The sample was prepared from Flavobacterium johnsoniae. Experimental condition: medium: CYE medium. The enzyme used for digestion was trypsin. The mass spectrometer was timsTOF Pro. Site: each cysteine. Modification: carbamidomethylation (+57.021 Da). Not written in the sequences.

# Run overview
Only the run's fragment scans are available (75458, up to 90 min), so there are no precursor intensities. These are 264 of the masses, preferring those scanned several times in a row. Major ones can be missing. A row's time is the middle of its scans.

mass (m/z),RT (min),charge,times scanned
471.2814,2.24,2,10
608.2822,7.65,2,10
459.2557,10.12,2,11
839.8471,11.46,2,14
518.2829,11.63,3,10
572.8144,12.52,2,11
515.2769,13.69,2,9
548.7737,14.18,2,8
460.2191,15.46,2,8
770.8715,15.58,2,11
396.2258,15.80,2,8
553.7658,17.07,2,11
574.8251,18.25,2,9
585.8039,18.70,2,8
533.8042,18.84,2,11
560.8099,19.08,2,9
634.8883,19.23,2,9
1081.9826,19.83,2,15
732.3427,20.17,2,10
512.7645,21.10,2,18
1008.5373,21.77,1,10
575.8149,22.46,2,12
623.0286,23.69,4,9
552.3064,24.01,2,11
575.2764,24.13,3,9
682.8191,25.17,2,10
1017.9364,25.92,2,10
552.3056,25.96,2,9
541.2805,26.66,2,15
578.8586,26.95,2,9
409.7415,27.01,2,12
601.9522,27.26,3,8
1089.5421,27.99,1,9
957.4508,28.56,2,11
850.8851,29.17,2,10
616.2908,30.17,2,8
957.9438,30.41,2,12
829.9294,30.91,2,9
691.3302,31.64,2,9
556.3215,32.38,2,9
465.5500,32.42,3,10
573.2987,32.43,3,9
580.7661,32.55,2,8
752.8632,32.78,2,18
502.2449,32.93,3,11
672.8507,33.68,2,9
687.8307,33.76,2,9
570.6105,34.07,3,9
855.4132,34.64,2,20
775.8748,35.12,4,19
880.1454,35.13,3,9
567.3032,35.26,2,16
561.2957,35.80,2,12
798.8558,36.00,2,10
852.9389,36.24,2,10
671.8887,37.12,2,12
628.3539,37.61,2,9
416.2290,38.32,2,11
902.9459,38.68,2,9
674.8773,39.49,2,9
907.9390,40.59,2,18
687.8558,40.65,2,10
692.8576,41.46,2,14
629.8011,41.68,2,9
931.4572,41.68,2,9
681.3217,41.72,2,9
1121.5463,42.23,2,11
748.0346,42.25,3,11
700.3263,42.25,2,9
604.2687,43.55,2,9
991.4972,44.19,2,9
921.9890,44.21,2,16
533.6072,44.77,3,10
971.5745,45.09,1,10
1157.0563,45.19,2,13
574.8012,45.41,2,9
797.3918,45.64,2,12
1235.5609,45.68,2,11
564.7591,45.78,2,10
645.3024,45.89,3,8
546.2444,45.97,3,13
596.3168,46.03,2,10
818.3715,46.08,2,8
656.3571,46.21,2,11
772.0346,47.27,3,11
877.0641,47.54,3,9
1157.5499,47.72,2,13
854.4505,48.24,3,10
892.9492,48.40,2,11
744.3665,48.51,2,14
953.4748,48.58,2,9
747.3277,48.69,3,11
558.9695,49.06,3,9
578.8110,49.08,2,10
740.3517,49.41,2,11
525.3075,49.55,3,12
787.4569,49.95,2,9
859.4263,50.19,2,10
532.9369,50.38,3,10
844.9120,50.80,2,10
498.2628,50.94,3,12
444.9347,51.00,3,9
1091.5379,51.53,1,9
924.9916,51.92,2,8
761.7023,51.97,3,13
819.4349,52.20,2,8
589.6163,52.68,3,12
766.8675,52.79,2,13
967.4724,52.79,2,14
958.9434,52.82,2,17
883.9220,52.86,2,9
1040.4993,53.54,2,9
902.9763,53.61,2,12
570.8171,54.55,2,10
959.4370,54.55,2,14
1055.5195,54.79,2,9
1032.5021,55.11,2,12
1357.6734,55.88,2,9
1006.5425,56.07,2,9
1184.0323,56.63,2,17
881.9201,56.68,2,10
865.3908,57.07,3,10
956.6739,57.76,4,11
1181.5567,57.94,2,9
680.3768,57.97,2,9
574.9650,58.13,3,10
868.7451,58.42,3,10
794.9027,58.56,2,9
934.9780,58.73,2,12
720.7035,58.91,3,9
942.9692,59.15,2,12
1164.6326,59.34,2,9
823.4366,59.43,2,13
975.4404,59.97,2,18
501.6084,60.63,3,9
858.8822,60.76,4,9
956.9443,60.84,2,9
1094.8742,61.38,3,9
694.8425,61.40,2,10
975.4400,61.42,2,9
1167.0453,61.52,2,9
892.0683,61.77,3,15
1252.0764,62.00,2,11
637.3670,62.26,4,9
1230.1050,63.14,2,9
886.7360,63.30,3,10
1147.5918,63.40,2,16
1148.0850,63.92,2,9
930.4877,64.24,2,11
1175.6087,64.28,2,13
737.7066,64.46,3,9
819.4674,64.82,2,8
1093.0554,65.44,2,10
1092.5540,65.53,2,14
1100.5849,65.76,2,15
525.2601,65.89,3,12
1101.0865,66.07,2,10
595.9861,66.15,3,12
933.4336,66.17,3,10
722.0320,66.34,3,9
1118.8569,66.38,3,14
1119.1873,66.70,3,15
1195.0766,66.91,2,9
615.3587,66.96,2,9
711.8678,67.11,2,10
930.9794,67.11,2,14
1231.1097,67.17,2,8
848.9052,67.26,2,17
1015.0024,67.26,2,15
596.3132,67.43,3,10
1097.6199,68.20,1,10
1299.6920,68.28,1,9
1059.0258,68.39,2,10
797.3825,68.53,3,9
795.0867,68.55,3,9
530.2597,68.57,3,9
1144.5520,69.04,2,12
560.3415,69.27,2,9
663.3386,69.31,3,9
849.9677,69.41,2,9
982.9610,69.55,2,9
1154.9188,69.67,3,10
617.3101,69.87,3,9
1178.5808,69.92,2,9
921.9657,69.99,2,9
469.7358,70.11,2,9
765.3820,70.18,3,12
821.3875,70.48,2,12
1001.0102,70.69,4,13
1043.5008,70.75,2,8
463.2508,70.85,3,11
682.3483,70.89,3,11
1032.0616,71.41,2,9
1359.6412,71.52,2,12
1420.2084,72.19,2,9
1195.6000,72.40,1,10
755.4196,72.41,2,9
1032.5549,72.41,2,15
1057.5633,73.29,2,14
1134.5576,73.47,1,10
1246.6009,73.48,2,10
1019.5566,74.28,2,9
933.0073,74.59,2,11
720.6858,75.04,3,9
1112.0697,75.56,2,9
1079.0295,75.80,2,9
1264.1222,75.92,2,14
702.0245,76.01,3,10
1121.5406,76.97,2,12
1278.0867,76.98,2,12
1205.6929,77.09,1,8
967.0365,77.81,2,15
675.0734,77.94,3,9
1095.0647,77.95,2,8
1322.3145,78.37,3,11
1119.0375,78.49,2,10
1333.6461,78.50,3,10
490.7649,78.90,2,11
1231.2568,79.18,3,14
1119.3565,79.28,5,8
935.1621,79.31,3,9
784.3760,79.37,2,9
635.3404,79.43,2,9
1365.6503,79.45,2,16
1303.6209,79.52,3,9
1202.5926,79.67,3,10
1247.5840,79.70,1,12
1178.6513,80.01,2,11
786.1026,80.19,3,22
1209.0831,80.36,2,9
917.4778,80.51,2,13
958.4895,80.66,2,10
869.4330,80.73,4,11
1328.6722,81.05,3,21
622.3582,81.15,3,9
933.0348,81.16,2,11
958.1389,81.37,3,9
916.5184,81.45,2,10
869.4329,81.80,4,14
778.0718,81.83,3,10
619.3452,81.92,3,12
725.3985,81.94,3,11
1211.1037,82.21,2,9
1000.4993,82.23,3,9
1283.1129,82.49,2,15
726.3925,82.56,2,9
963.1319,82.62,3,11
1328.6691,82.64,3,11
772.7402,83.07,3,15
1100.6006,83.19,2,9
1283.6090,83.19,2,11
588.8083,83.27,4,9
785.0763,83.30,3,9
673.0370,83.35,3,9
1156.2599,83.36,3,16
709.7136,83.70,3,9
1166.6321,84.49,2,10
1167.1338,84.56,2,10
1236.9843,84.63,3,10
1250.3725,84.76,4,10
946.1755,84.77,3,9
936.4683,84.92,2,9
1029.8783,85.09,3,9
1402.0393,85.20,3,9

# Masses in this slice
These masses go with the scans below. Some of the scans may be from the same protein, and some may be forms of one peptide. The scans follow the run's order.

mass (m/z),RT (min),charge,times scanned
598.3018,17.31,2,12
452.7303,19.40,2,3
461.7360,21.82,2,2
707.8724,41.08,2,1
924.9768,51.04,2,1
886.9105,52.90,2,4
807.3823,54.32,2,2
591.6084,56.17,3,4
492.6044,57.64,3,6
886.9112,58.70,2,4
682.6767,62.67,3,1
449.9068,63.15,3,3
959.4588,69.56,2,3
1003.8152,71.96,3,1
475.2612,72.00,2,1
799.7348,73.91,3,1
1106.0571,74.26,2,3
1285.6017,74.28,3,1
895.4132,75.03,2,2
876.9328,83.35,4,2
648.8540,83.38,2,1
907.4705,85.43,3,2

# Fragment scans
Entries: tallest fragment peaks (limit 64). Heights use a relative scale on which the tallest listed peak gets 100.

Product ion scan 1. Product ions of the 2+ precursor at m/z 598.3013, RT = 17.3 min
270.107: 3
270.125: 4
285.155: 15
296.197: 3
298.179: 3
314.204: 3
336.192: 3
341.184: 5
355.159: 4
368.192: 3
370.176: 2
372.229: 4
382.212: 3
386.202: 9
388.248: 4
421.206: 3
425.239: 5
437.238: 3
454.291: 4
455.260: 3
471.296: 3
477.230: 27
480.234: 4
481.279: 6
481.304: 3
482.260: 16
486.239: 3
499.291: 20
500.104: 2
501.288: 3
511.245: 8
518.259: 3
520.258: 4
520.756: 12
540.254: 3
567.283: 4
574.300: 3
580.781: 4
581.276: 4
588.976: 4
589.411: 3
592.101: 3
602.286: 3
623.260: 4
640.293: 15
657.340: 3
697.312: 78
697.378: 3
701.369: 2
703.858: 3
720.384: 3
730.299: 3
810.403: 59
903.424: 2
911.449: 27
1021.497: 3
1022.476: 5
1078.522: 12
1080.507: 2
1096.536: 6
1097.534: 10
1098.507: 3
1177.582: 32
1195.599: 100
Interpreted peaks: 477.23 [y4], 640.29 [y5], 697.31 [y6], 810.40 [y7], 911.45 [y8], 520.26 [y9(2+)], 1096.54 [y10], 285.16 [b3], 386.20 [b4], 499.29 [b5], 623.26 [y5-NH3], 1021.50 [y9-H2O], 1022.48 [y9-NH3], 511.25 [y9-H2O(2+)], 1078.52 [y10-H2O], 540.25 [y10-NH3(2+)], 368.19 [b4-H2O], 481.28 [b5-H2O], 482.26 [b5-NH3], 701.37 [b7-H2O], 903.42 [b9-NH3], 471.30 [a5], 1195.60 [parent], 421.21 [internal LGYS]
Peptide: VGQTLGYSNEK (almost certain, 99%)

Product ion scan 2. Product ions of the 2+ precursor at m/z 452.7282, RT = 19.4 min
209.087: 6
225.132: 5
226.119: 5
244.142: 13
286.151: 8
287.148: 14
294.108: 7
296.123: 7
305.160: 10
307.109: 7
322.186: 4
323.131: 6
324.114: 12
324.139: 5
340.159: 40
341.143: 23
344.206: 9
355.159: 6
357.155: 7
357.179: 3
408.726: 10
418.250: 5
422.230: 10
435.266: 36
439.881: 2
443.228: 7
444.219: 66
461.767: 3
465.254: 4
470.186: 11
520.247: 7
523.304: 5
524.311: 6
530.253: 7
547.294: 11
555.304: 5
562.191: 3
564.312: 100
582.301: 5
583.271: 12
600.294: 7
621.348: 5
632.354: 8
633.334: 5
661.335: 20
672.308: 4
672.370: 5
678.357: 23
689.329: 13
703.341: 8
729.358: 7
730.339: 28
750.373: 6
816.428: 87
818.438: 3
Interpreted peaks: 322.19 [y2], 435.27 [y3], 564.31 [y4], 341.14 [b3], 470.19 [b4], 583.27 [b5], 730.34 [b6], 305.16 [y2-NH3], 226.12 [b2-H2O], 323.13 [b3-H2O], 324.11 [b3-NH3], 444.22 [parent-NH3(2+)], 355.16 [internal KN(-nh3)E]
Peptide: DKN(-nh3)ELFR (about even, 60%)

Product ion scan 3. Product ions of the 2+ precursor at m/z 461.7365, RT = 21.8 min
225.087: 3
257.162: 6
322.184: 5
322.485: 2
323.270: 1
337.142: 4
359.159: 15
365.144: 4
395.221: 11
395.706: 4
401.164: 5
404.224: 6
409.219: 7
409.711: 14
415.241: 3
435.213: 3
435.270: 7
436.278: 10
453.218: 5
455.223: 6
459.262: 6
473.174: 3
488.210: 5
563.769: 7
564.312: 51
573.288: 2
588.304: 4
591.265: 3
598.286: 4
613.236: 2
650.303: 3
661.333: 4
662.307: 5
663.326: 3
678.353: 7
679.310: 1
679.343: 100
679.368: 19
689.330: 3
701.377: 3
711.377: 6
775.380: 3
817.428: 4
Interpreted peaks: 322.18 [y2], 435.27 [y3], 564.31 [y4], 679.34 [y5], 404.22 [y6(2+)], 359.16 [b3], 661.33 [y5-H2O], 662.31 [y5-NH3], 395.22 [y6-H2O(2+)], 395.71 [y6-NH3(2+)], 453.22 [parent-NH3(2+)]
Peptide: DKN(deam)ELFR (almost certain, 99%)

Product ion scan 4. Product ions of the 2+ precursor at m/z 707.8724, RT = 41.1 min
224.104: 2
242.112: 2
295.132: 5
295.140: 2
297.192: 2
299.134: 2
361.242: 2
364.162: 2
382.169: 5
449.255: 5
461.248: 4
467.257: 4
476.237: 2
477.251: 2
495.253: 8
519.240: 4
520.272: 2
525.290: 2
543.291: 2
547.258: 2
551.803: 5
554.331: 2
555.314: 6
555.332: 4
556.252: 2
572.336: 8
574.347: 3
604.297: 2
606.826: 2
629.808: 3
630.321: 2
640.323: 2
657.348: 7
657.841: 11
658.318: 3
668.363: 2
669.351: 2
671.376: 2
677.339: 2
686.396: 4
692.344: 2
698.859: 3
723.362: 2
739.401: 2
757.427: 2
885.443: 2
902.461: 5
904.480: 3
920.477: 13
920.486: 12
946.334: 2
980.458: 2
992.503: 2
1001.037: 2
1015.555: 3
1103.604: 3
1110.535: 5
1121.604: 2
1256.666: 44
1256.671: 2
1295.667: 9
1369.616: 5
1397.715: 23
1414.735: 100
Interpreted peaks: 361.24 [y3], 572.34 [y5], 686.40 [y6], 757.43 [y7], 920.49 [y8], 551.80 [y10(2+)], 1256.67 [y12], 657.35 [y13(2+)], 382.17 [b5], 495.25 [b6], 658.32 [b7], 554.33 [y5-H2O], 555.31 [y5-NH3], 668.36 [y6-H2O], 669.35 [y6-NH3], 739.40 [y7-H2O], 902.46 [y8-H2O], 1015.56 [y9-H2O], 543.29 [y10-NH3(2+)], 1295.67 [y13-H2O], 295.14 [b4-H2O], 364.16 [b5-H2O], 477.25 [b6-H2O], 698.86 [parent-H2O(2+)], 1414.74 [parent], 224.10 [internal PGS(-h2o)]
Peptide: TGPGS(-h2o)IYANPNTLK (highly likely, 85%)

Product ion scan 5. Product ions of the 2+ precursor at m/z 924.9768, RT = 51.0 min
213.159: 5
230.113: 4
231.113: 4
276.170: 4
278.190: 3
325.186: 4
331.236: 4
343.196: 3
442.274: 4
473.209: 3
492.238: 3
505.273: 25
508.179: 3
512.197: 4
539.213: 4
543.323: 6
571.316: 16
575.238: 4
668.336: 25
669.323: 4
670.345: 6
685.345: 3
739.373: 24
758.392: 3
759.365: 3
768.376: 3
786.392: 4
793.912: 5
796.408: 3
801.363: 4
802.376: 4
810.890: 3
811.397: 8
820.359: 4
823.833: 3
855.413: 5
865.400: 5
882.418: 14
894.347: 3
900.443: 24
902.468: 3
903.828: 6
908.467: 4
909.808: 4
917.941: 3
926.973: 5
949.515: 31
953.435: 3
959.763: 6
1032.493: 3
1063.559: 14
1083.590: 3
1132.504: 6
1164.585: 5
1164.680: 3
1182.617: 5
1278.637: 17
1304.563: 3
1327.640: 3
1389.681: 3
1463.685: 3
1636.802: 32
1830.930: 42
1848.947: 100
Interpreted peaks: 276.17 [y2], 505.27 [y4], 668.34 [y5], 739.37 [y6], 949.52 [y8], 1063.56 [y9], 1164.59 [y10], 1278.64 [y11], 768.38 [y13(2+)], 1636.80 [y14], 213.16 [b2], 442.27 [b4], 571.32 [b5], 685.35 [b6], 786.39 [b7], 900.44 [b8], 1389.68 [y12-H2O], 759.37 [y13-H2O(2+)], 882.42 [b8-H2O], 1327.64 [b12-NH3], 1848.95 [parent], 230.11 [internal TQ], 325.19 [internal NPL]
Peptide: IVTQENTNPLAYTQTR (almost certain, 99%)

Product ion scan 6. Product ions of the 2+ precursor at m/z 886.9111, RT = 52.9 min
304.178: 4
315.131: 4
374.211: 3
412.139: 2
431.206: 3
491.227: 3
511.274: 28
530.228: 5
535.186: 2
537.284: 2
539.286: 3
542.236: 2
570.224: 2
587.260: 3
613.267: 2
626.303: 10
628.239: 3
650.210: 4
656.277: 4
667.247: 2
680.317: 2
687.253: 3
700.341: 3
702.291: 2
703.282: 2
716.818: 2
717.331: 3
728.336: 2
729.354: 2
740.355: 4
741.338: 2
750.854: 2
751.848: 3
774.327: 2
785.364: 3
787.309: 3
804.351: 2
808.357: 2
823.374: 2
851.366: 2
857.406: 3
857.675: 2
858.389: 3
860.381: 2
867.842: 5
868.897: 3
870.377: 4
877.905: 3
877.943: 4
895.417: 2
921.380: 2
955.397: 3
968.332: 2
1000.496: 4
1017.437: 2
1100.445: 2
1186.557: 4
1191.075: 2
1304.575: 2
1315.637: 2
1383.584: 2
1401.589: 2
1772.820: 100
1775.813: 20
Interpreted peaks: 374.21 [y3], 511.27 [y4], 626.30 [y5], 740.36 [y6], 1000.50 [y8], 1186.56 [y10], 750.85 [y12(2+)], 858.39 [y14(2+)], 587.26 [b5], 702.29 [b6], 870.38 [y7-NH3], 570.22 [b5-NH3], 877.91 [parent-H2O(2+)], 1772.82 [parent], 315.13 [internal QDA]
Peptide: GTNWQDAIFNN(deam)HAQR (almost certain, 98%)

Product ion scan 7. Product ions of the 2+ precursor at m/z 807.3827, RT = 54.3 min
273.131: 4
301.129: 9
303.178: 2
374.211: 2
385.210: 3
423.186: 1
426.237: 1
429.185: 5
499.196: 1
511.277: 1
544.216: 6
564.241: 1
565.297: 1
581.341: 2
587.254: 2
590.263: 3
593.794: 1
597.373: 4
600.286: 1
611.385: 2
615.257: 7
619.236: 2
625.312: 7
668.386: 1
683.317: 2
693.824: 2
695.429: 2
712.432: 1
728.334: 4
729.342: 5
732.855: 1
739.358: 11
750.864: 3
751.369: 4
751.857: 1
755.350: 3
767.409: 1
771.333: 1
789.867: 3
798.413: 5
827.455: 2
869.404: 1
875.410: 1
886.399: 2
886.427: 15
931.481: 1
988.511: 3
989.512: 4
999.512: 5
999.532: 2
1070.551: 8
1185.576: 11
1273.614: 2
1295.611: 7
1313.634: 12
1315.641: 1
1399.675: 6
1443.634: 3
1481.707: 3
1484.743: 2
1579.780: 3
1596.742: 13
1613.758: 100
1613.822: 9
Interpreted peaks: 303.18 [y2], 374.21 [y3], 511.28 [y4], 625.31 [y5], 739.36 [y6], 886.43 [y7], 999.51 [y8], 1070.55 [y9], 1185.58 [y10], 1313.63 [y11], 301.13 [b2], 429.19 [b3], 544.22 [b4], 615.26 [b5], 728.33 [b6], 875.41 [b7], 869.40 [y7-NH3], 1295.61 [y11-H2O], 1481.71 [y12-H2O], 273.13 [a2], 587.25 [a5], 1613.76 [parent]
Peptide: NWQDAIFNNHAQR (almost certain, 99%)

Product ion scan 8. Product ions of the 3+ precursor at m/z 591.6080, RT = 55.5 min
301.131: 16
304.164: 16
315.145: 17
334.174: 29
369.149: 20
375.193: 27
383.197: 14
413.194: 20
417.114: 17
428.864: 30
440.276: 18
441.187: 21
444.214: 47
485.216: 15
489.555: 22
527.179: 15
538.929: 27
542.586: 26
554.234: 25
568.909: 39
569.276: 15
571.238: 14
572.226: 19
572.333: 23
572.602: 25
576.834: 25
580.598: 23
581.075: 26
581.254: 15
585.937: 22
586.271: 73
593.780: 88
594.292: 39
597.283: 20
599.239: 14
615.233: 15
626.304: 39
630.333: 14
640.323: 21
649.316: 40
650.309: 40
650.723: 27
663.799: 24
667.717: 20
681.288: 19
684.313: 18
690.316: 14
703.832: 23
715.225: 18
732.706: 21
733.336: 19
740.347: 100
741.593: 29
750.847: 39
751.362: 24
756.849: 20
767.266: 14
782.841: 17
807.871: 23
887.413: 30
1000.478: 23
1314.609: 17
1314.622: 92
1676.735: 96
Same neutral mass as scan 6, at another charge, but 3 min later. A modification may sit on another residue here, which would move the fragments between the two sites. The peaks in common include that scan's y5, y6, y8 and y12(2+).
Interpreted peaks: 304.16 [y2], 375.19 [y3], 626.30 [y5], 740.35 [y6], 887.41 [y7], 444.21 [y7(2+)], 1000.48 [y8], 593.78 [y10(2+)], 1314.62 [y11], 750.85 [y12(2+)], 807.87 [y13(2+)], 572.60 [y14(3+)], 441.19 [b4-H2O], 585.94 [parent-NH3(3+)]
Peptide: GTNWQDAIFNNHAQ(deam)R (highly likely, 90%); or GTNWQDAIFNN(deam)HAQR (less likely, 5%)
Too few site-determining ions to place the modification firmly.

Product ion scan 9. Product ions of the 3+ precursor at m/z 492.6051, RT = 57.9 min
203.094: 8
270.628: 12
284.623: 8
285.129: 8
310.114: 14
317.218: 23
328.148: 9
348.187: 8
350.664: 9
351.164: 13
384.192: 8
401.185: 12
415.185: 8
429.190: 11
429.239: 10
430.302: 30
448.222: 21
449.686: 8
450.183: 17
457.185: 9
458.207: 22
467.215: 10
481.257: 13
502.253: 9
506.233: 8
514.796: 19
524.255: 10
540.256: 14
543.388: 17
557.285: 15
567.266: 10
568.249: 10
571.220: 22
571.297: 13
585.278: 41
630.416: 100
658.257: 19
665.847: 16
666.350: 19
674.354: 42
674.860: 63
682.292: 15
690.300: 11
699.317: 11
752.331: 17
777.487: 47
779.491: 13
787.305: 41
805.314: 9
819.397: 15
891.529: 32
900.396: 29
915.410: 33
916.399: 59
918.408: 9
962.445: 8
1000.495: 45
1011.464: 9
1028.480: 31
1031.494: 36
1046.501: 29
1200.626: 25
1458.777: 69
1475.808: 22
Interpreted peaks: 317.22 [y3], 430.30 [y4], 543.39 [y5], 630.42 [y6], 777.49 [y7], 891.53 [y8], 514.80 [y9(2+)], 1200.63 [y11], 674.35 [y12(2+)], 448.22 [b4], 585.28 [b5], 699.32 [b6], 467.22 [b8(2+)], 1046.50 [b9], 665.85 [y12-NH3(2+)], 567.27 [b5-H2O], 568.25 [b5-NH3], 682.29 [b6-NH3], 415.19 [b7-NH3(2+)], 915.41 [b8-H2O], 916.40 [b8-NH3], 458.21 [b8-H2O(2+)], 1028.48 [b9-H2O], 571.30 [b10-H2O(2+)], 557.29 [a5], 1475.81 [parent], 310.11 [internal GDH], 457.19 [internal FGDH], 666.35 [y12-NH3(2+) 13C], 674.86 [y12(2+) 13C]
Peptide: KFGDHNFSILIGK (almost certain, 99%)

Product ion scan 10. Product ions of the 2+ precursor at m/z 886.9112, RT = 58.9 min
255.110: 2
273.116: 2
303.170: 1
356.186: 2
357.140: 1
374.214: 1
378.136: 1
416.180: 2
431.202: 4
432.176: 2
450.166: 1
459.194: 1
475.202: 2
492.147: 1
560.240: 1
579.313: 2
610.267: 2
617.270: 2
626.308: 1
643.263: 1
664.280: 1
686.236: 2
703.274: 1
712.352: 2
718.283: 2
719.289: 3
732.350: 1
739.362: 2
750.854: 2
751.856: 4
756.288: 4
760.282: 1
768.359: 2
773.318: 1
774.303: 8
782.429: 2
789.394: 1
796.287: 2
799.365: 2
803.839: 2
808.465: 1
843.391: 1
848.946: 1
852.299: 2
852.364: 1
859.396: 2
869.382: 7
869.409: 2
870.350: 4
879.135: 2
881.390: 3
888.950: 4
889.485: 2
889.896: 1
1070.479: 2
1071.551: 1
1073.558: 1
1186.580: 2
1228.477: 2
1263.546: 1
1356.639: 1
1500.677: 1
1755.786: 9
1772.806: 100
Compared with scan 7, this peptide measures about 159.06 Da heavier. The peaks in common include scan 7's y3 and y6. Moved by the same mass: scan 7's b4 to 703.27 (b6 here), b5 to 774.30 (b7 here).
Interpreted peaks: 374.21 [y3], 739.36 [y6], 1500.68 [y12], 750.85 [y12(2+)], 273.12 [b3], 459.19 [b4], 703.27 [b6], 774.30 [b7], 869.41 [y7-NH3], 799.37 [y13-NH3(2+)], 255.11 [b3-H2O], 686.24 [b6-NH3], 756.29 [b7-H2O], 869.38 [b8-H2O], 870.35 [b8-NH3], 431.20 [a4], 1772.81 [parent]
Peptide: GTNWQ(deam)DAIFNNHAQR (more likely than not, 70%)

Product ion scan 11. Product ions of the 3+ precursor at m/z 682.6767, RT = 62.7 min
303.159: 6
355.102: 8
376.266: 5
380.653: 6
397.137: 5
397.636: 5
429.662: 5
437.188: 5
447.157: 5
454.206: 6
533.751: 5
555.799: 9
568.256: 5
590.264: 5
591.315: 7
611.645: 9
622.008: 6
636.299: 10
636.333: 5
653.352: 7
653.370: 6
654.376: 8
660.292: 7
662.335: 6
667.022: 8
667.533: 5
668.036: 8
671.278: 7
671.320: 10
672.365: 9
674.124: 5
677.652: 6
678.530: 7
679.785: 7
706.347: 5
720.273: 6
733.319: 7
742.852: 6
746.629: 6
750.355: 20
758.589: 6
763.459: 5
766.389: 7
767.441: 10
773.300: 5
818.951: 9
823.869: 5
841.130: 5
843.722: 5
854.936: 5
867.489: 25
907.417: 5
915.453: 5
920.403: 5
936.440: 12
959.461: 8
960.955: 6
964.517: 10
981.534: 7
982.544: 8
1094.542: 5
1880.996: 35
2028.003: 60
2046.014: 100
Interpreted peaks: 653.37 [y5], 867.49 [y7], 981.53 [y8], 555.80 [y9(2+)], 959.46 [y15(2+)], 750.36 [b6], 936.44 [b7], 590.26 [b9(2+)], 636.33 [y5-NH3], 964.52 [y8-NH3], 907.42 [y14-NH3(2+)], 733.32 [b6-NH3], 2046.01 [parent], 982.54 [y8 13C]
Peptide: KSFSWNWENTLNYTKK (highly likely, 90%)

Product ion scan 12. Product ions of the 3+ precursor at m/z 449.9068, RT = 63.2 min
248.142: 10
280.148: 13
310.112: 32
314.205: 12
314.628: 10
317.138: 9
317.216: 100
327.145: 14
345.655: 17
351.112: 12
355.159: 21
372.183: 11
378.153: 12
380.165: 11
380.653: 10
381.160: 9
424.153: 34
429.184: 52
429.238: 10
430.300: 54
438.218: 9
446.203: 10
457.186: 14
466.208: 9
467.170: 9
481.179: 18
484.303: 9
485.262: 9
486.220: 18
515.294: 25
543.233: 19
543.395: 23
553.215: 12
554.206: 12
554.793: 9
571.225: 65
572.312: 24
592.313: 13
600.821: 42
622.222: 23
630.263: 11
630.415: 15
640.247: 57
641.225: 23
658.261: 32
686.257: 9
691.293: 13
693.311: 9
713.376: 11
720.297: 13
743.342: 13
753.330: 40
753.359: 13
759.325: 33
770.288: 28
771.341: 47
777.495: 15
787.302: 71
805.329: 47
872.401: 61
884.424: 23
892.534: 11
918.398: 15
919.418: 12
Compared with scan 9, this peptide measures about 128.09 Da lighter. Recurring here: that scan's y3, y4, y5, y6 and y7. Shifted by that mass: that scan's b5 to 457.19 (b4 here), b6 to 571.23 (b5 here), b9 to 918.40 (b8 here).
Interpreted peaks: 317.22 [y3], 430.30 [y4], 543.40 [y5], 630.42 [y6], 777.50 [y7], 572.31 [y10(2+)], 600.82 [y11(2+)], 457.19 [b4], 571.23 [b5], 805.33 [b7], 918.40 [b8], 592.31 [y11-NH3(2+)], 553.22 [b5-H2O], 554.21 [b5-NH3], 787.30 [b7-H2O], 429.18 [a4], 543.23 [a5], 310.11 [internal GDH], 314.21 [internal SIL]
Peptide: FGDHNFSILIGK (almost certain, 99%)

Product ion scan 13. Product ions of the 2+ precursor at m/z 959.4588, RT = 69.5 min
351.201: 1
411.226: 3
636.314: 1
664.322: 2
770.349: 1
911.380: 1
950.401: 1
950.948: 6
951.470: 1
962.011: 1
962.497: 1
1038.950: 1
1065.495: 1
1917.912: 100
Interpreted peaks: 411.23 [y3], 636.31 [b5], 1065.50 [b8], 950.95 [parent-NH3(2+)], 1917.91 [parent]
Peptide: KSFSWNWENTLNYTK (about even, 60%)

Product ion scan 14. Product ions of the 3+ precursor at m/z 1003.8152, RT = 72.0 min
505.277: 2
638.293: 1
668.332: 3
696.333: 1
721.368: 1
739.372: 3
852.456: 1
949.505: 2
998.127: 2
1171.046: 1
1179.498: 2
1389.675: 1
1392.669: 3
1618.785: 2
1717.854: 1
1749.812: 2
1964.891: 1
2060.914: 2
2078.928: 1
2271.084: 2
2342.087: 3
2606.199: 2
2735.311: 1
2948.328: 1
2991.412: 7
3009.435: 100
Interpreted peaks: 505.28 [y4], 668.33 [y5], 739.37 [y6], 852.46 [y7], 949.51 [y8], 1389.68 [y12], 1618.79 [y14], 1717.85 [y15], 1179.50 [b11], 696.33 [b13(2+)], 1749.81 [b16], 2060.91 [b19], 2271.08 [b21], 2342.09 [b22], 2606.20 [b24], 721.37 [y6-H2O], 638.29 [b12-NH3(2+)], 998.13 [parent-NH3(3+)], 3009.44 [parent]
Peptide: DANGHYYGISTIVTQENT(-h2o)NPLAYTQTR (less likely, 30%)

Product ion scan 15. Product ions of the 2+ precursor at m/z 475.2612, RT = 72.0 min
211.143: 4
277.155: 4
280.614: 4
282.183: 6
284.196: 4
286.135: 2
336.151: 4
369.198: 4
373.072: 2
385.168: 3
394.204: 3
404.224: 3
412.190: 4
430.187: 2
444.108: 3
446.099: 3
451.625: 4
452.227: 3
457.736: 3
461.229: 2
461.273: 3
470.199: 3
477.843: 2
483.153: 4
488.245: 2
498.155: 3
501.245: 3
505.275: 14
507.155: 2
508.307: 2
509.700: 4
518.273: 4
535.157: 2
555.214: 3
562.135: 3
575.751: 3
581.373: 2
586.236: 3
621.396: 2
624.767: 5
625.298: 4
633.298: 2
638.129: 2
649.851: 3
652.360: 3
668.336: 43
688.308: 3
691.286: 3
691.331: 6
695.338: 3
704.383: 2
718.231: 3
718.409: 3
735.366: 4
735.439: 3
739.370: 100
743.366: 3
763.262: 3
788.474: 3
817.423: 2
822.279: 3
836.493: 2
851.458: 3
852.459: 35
Relative to scan 5, the neutral mass is about 899.43 Da lighter. The peaks in common include scan 5's y4, y5 and y6.
Interpreted peaks: 404.22 [y3], 505.28 [y4], 668.34 [y5], 739.37 [y6], 852.46 [y7], 211.14 [b2], 282.18 [b3], 488.25 [y4-NH3]
Peptide: PLAYTQTR (almost certain, 99%)

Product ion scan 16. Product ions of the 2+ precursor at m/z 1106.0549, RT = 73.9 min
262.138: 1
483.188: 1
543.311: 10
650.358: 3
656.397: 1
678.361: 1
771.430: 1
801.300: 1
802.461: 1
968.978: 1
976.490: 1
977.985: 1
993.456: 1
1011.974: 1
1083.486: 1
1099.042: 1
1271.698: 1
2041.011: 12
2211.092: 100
Interpreted peaks: 262.14 [y2], 543.31 [y5], 656.40 [y6], 771.43 [y7], 2041.01 [y19], 678.36 [b7], 993.46 [b10], 1011.97 [y19-H2O(2+)], 650.36 [a7], 2211.09 [parent]
Peptide: GIPATTHDEASFNVDIPLADK (highly likely, 90%)

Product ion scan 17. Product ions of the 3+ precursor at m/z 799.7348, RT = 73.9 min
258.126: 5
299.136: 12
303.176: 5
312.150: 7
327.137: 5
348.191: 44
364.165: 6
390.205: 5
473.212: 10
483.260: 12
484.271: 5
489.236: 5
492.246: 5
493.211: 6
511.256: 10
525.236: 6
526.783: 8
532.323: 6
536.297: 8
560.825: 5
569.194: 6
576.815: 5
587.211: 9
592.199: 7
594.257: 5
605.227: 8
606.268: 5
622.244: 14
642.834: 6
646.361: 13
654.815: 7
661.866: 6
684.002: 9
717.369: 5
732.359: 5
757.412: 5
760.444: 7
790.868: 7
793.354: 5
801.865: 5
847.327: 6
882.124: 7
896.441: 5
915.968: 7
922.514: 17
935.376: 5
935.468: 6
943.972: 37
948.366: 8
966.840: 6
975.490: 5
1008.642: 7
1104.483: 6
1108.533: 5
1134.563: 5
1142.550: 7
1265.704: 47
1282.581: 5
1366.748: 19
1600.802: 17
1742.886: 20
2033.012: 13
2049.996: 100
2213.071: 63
Interpreted peaks: 532.32 [y5], 646.36 [y6], 922.51 [y8], 1265.70 [y11], 1366.75 [y12], 757.41 [y13(2+)], 1742.89 [y15], 943.97 [y17(2+)], 2050.00 [y18], 684.00 [y18(3+)], 2213.07 [y19], 1142.55 [y20(2+)], 348.19 [b3], 511.26 [b4], 526.78 [y9-NH3(2+)], 935.47 [y17-NH3(2+)], 483.26 [a4], 327.14 [internal YY]
Peptide: LAYYGSDNFTPVFYLNGATKR (almost certain, 99%)

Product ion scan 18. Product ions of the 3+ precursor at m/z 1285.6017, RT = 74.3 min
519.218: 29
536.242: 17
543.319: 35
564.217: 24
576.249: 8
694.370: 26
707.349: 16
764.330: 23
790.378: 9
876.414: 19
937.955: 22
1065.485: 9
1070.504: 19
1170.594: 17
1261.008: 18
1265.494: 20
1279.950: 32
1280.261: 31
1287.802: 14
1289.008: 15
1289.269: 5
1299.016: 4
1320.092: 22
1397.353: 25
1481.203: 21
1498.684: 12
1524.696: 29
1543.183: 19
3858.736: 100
Interpreted peaks: 543.32 [y5], 1170.59 [y22(2+)], 1481.20 [y28(2+)], 1524.70 [y29(2+)], 536.24 [b5], 1065.49 [b11], 876.41 [b9-H2O], 1279.95 [parent-NH3(3+)]
Peptide: GTYVDGITSGNDATYQGIPATTHDEASFN(deam)VDIPLADK (less likely, 25%); or GTYVDGITSGNDATYQ(deam)GIPATTHDEASFNVDIPLADK (less likely, 15%); or GTYVDGITSGN(deam)DATYQGIPATTHDEASFNVDIPLADK (less likely, 10%)
Too few site-determining ions to place the modification firmly.

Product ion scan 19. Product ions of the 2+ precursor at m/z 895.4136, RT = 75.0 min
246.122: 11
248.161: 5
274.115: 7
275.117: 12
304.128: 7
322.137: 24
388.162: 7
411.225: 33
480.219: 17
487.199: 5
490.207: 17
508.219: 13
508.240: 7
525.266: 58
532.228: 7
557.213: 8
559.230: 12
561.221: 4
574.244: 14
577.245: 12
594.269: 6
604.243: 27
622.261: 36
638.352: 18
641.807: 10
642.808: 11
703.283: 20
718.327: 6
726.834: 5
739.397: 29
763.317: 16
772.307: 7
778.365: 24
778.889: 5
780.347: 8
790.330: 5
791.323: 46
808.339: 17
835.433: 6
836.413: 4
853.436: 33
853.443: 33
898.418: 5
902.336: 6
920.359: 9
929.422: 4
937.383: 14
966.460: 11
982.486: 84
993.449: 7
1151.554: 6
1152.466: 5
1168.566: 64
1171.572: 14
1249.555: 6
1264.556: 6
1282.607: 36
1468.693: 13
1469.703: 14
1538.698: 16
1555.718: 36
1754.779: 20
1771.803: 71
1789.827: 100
Interpreted peaks: 248.16 [y2], 411.23 [y3], 525.27 [y4], 638.35 [y5], 739.40 [y6], 853.44 [y7], 982.49 [y8], 1168.57 [y9], 1282.61 [y10], 641.81 [y10(2+)], 1468.69 [y11], 1555.72 [y12], 778.37 [y12(2+)], 322.14 [b3], 508.22 [b4], 622.26 [b5], 808.34 [b6], 937.38 [b7], 1152.47 [b9], 508.24 [y4-NH3], 835.43 [y7-H2O], 836.41 [y7-NH3], 1538.70 [y12-NH3], 304.13 [b3-H2O], 490.21 [b4-H2O], 604.24 [b5-H2O], 790.33 [b6-H2O], 791.32 [b6-NH3], 920.36 [b7-NH3], 594.27 [a5], 780.35 [a6], 1789.83 [parent], 388.16 [internal SWN], 574.24 [internal SWNW], 1469.70 [y11 13C]
Peptide: SFSWNWENTLNYTK (almost certain, 99%)

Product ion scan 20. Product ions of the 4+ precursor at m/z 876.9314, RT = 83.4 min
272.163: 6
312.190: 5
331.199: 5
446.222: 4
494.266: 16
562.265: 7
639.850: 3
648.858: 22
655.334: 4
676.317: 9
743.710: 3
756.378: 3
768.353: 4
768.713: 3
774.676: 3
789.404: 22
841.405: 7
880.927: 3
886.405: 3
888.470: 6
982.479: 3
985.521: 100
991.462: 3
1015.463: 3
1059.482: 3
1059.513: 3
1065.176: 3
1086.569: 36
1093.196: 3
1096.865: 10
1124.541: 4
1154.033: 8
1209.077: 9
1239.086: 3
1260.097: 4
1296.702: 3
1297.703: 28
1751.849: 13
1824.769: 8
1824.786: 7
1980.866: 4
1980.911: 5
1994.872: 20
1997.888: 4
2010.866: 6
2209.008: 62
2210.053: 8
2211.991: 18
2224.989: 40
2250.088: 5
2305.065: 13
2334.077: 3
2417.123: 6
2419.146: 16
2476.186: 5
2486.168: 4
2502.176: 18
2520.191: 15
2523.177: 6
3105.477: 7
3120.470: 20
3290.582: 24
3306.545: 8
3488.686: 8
Interpreted peaks: 331.20 [y3], 446.22 [y4], 676.32 [y6], 789.40 [y7], 888.47 [y8], 985.52 [y9], 1086.57 [y10], 1296.70 [y12], 648.86 [y12(2+)], 3120.47 [y30], 3290.58 [y32], 272.16 [b3], 1015.46 [b10], 2209.01 [b22], 2419.15 [b24], 2520.19 [b25], 639.85 [y12-H2O(2+)], 2502.18 [b25-H2O], 312.19 [internal PLT], 655.33 [internal PVIETD]
Peptide: TIGIGNTNDEFGGPLASAINLDPLTPVIETDPSK and a calcium ion in place of two protons (+37.947 Da), position not fixed by the fragments (about even, 40%)

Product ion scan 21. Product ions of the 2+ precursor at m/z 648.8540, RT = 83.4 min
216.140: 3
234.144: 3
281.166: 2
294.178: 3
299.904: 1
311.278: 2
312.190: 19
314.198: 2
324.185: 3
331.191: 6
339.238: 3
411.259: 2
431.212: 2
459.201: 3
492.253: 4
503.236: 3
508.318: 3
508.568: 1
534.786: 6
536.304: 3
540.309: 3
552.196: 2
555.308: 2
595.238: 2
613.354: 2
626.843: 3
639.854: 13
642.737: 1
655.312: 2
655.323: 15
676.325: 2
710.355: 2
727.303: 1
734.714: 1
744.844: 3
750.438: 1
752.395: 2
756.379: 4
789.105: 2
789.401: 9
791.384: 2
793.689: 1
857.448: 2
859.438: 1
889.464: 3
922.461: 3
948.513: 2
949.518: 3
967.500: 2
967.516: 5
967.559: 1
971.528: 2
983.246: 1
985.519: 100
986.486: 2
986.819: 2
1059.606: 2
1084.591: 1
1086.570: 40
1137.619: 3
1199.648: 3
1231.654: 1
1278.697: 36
Interpreted peaks: 234.14 [y2], 331.19 [y3], 676.33 [y6], 789.40 [y7], 985.52 [y9], 1086.57 [y10], 1199.65 [y11], 312.19 [b3], 508.32 [b5], 750.44 [b7], 967.52 [y9-H2O], 534.79 [y10-H2O(2+)], 294.18 [b3-H2O], 948.51 [b9-H2O], 639.85 [parent-H2O(2+)], 411.26 [internal LTPV]
Peptide: PLTPVIETDPSK (almost certain, 99%)

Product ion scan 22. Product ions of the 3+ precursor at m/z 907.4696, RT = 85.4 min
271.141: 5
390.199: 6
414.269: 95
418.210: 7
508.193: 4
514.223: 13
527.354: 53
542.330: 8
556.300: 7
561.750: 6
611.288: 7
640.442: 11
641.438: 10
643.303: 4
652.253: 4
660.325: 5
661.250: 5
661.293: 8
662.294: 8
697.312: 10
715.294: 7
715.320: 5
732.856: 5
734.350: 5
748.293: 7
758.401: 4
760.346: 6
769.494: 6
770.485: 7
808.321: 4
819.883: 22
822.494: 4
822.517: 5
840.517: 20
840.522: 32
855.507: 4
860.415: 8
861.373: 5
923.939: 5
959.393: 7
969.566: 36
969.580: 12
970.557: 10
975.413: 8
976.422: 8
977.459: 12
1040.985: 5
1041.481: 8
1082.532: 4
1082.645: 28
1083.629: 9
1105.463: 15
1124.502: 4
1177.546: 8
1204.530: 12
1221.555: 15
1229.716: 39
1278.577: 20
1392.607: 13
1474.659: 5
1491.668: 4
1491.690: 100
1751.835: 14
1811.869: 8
Interpreted peaks: 414.27 [y4], 527.35 [y5], 640.44 [y6], 840.52 [y8], 969.57 [y9], 1082.65 [y10], 1229.72 [y11], 514.22 [b5], 661.29 [b6], 861.37 [b8], 975.41 [b9], 1221.56 [b11], 1278.58 [b12], 1392.61 [b13], 1491.69 [b14], 1751.84 [b16], 822.52 [y8-H2O], 715.29 [b7-NH3], 1105.46 [b10-NH3], 1204.53 [b11-NH3], 1474.66 [b14-NH3], 271.14 [internal VGN], 418.21 [internal NFVG], 976.42 [b9 13C]
Peptide: LGNNDFAENFVGNVFIEAELLPGLK (almost certain, 99%)

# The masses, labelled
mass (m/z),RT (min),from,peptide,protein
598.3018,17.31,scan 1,VGQTLGYSNEK,"TonB-linked outer membrane protein, SusC/RagA family (A0A1M5GE35)"
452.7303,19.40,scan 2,DKN(-nh3)ELFR (uncertain),"TonB-linked outer membrane protein, SusC/RagA family (A0A1M5GE35), if the peptide is right"
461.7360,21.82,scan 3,DKN(deam)ELFR,"TonB-linked outer membrane protein, SusC/RagA family (A0A1M5GE35)"
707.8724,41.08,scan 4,TGPGS(-h2o)IYANPNTLK,"TonB-linked outer membrane protein, SusC/RagA family (A0A1M5GE35)"
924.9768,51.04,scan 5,IVTQENTNPLAYTQTR,"TonB-linked outer membrane protein, SusC/RagA family (A0A1M5GE35)"
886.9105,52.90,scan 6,GTNWQDAIFNN(deam)HAQR,"TonB-linked outer membrane protein, SusC/RagA family (A0A1M5GE35)"
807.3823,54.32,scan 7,NWQDAIFNNHAQR,"TonB-linked outer membrane protein, SusC/RagA family (A0A1M5GE35)"
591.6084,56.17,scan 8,GTNWQDAIFNNHAQ(deam)R (site uncertain),"TonB-linked outer membrane protein, SusC/RagA family (A0A1M5GE35)"
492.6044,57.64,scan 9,KFGDHNFSILIGK,"TonB-linked outer membrane protein, SusC/RagA family (A0A1M5GE35)"
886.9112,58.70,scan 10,GTNWQ(deam)DAIFNNHAQR (uncertain),"TonB-linked outer membrane protein, SusC/RagA family (A0A1M5GE35), if the peptide is right"
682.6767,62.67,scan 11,KSFSWNWENTLNYTKK,"TonB-linked outer membrane protein, SusC/RagA family (A0A1M5GE35)"
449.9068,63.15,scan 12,FGDHNFSILIGK,"TonB-linked outer membrane protein, SusC/RagA family (A0A1M5GE35)"
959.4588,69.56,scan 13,KSFSWNWENTLNYTK (uncertain),"TonB-linked outer membrane protein, SusC/RagA family (A0A1M5GE35), if the peptide is right"
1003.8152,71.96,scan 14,DANGHYYGISTIVTQENT(-h2o)NPLAYTQTR (only a guess),"TonB-linked outer membrane protein, SusC/RagA family (A0A1M5GE35), if the peptide is right"
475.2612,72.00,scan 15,PLAYTQTR,"TonB-linked outer membrane protein, SusC/RagA family (A0A1M5GE35)"
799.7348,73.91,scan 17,LAYYGSDNFTPVFYLNGATKR,"TonB-linked outer membrane protein, SusC/RagA family (A0A1M5GE35)"
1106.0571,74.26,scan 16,GIPATTHDEASFNVDIPLADK,"TonB-linked outer membrane protein, SusC/RagA family (A0A1M5GE35)"
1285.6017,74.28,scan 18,GTYVDGITSGNDATYQGIPATTHDEASFN(deam)VDIPLADK (only a guess),"TonB-linked outer membrane protein, SusC/RagA family (A0A1M5GE35), if the peptide is right"
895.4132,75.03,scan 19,SFSWNWENTLNYTK,"TonB-linked outer membrane protein, SusC/RagA family (A0A1M5GE35)"
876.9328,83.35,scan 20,"TIGIGNTNDEFGGPLASAINLDPLTPVIETDPSK plus a calcium ion in place of two protons (+37.947 Da), site not determined (only a guess)","TonB-linked outer membrane protein, SusC/RagA family (A0A1M5GE35), if the peptide is right"
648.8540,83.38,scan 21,PLTPVIETDPSK,"TonB-linked outer membrane protein, SusC/RagA family (A0A1M5GE35)"
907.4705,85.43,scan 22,LGNNDFAENFVGNVFIEAELLPGLK,"TonB-linked outer membrane protein, SusC/RagA family (A0A1M5GE35)"

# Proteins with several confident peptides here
- Scans 1, 3, 4, 5, 6, 7, 8, 9, 11, 12, 15, 16, 17, 19, 21 and 22: 15 peptides of TonB-linked outer membrane protein, SusC/RagA family (SAMN05444388_101374, A0A1M5GE35). These scans cover residues 292-306, 361-371, 394-419, 431-471, 480-507, 511-538 and 555-575 of its 1049 residues. Scans 2, 10, 13, 14, 18 and 20 may belong here too.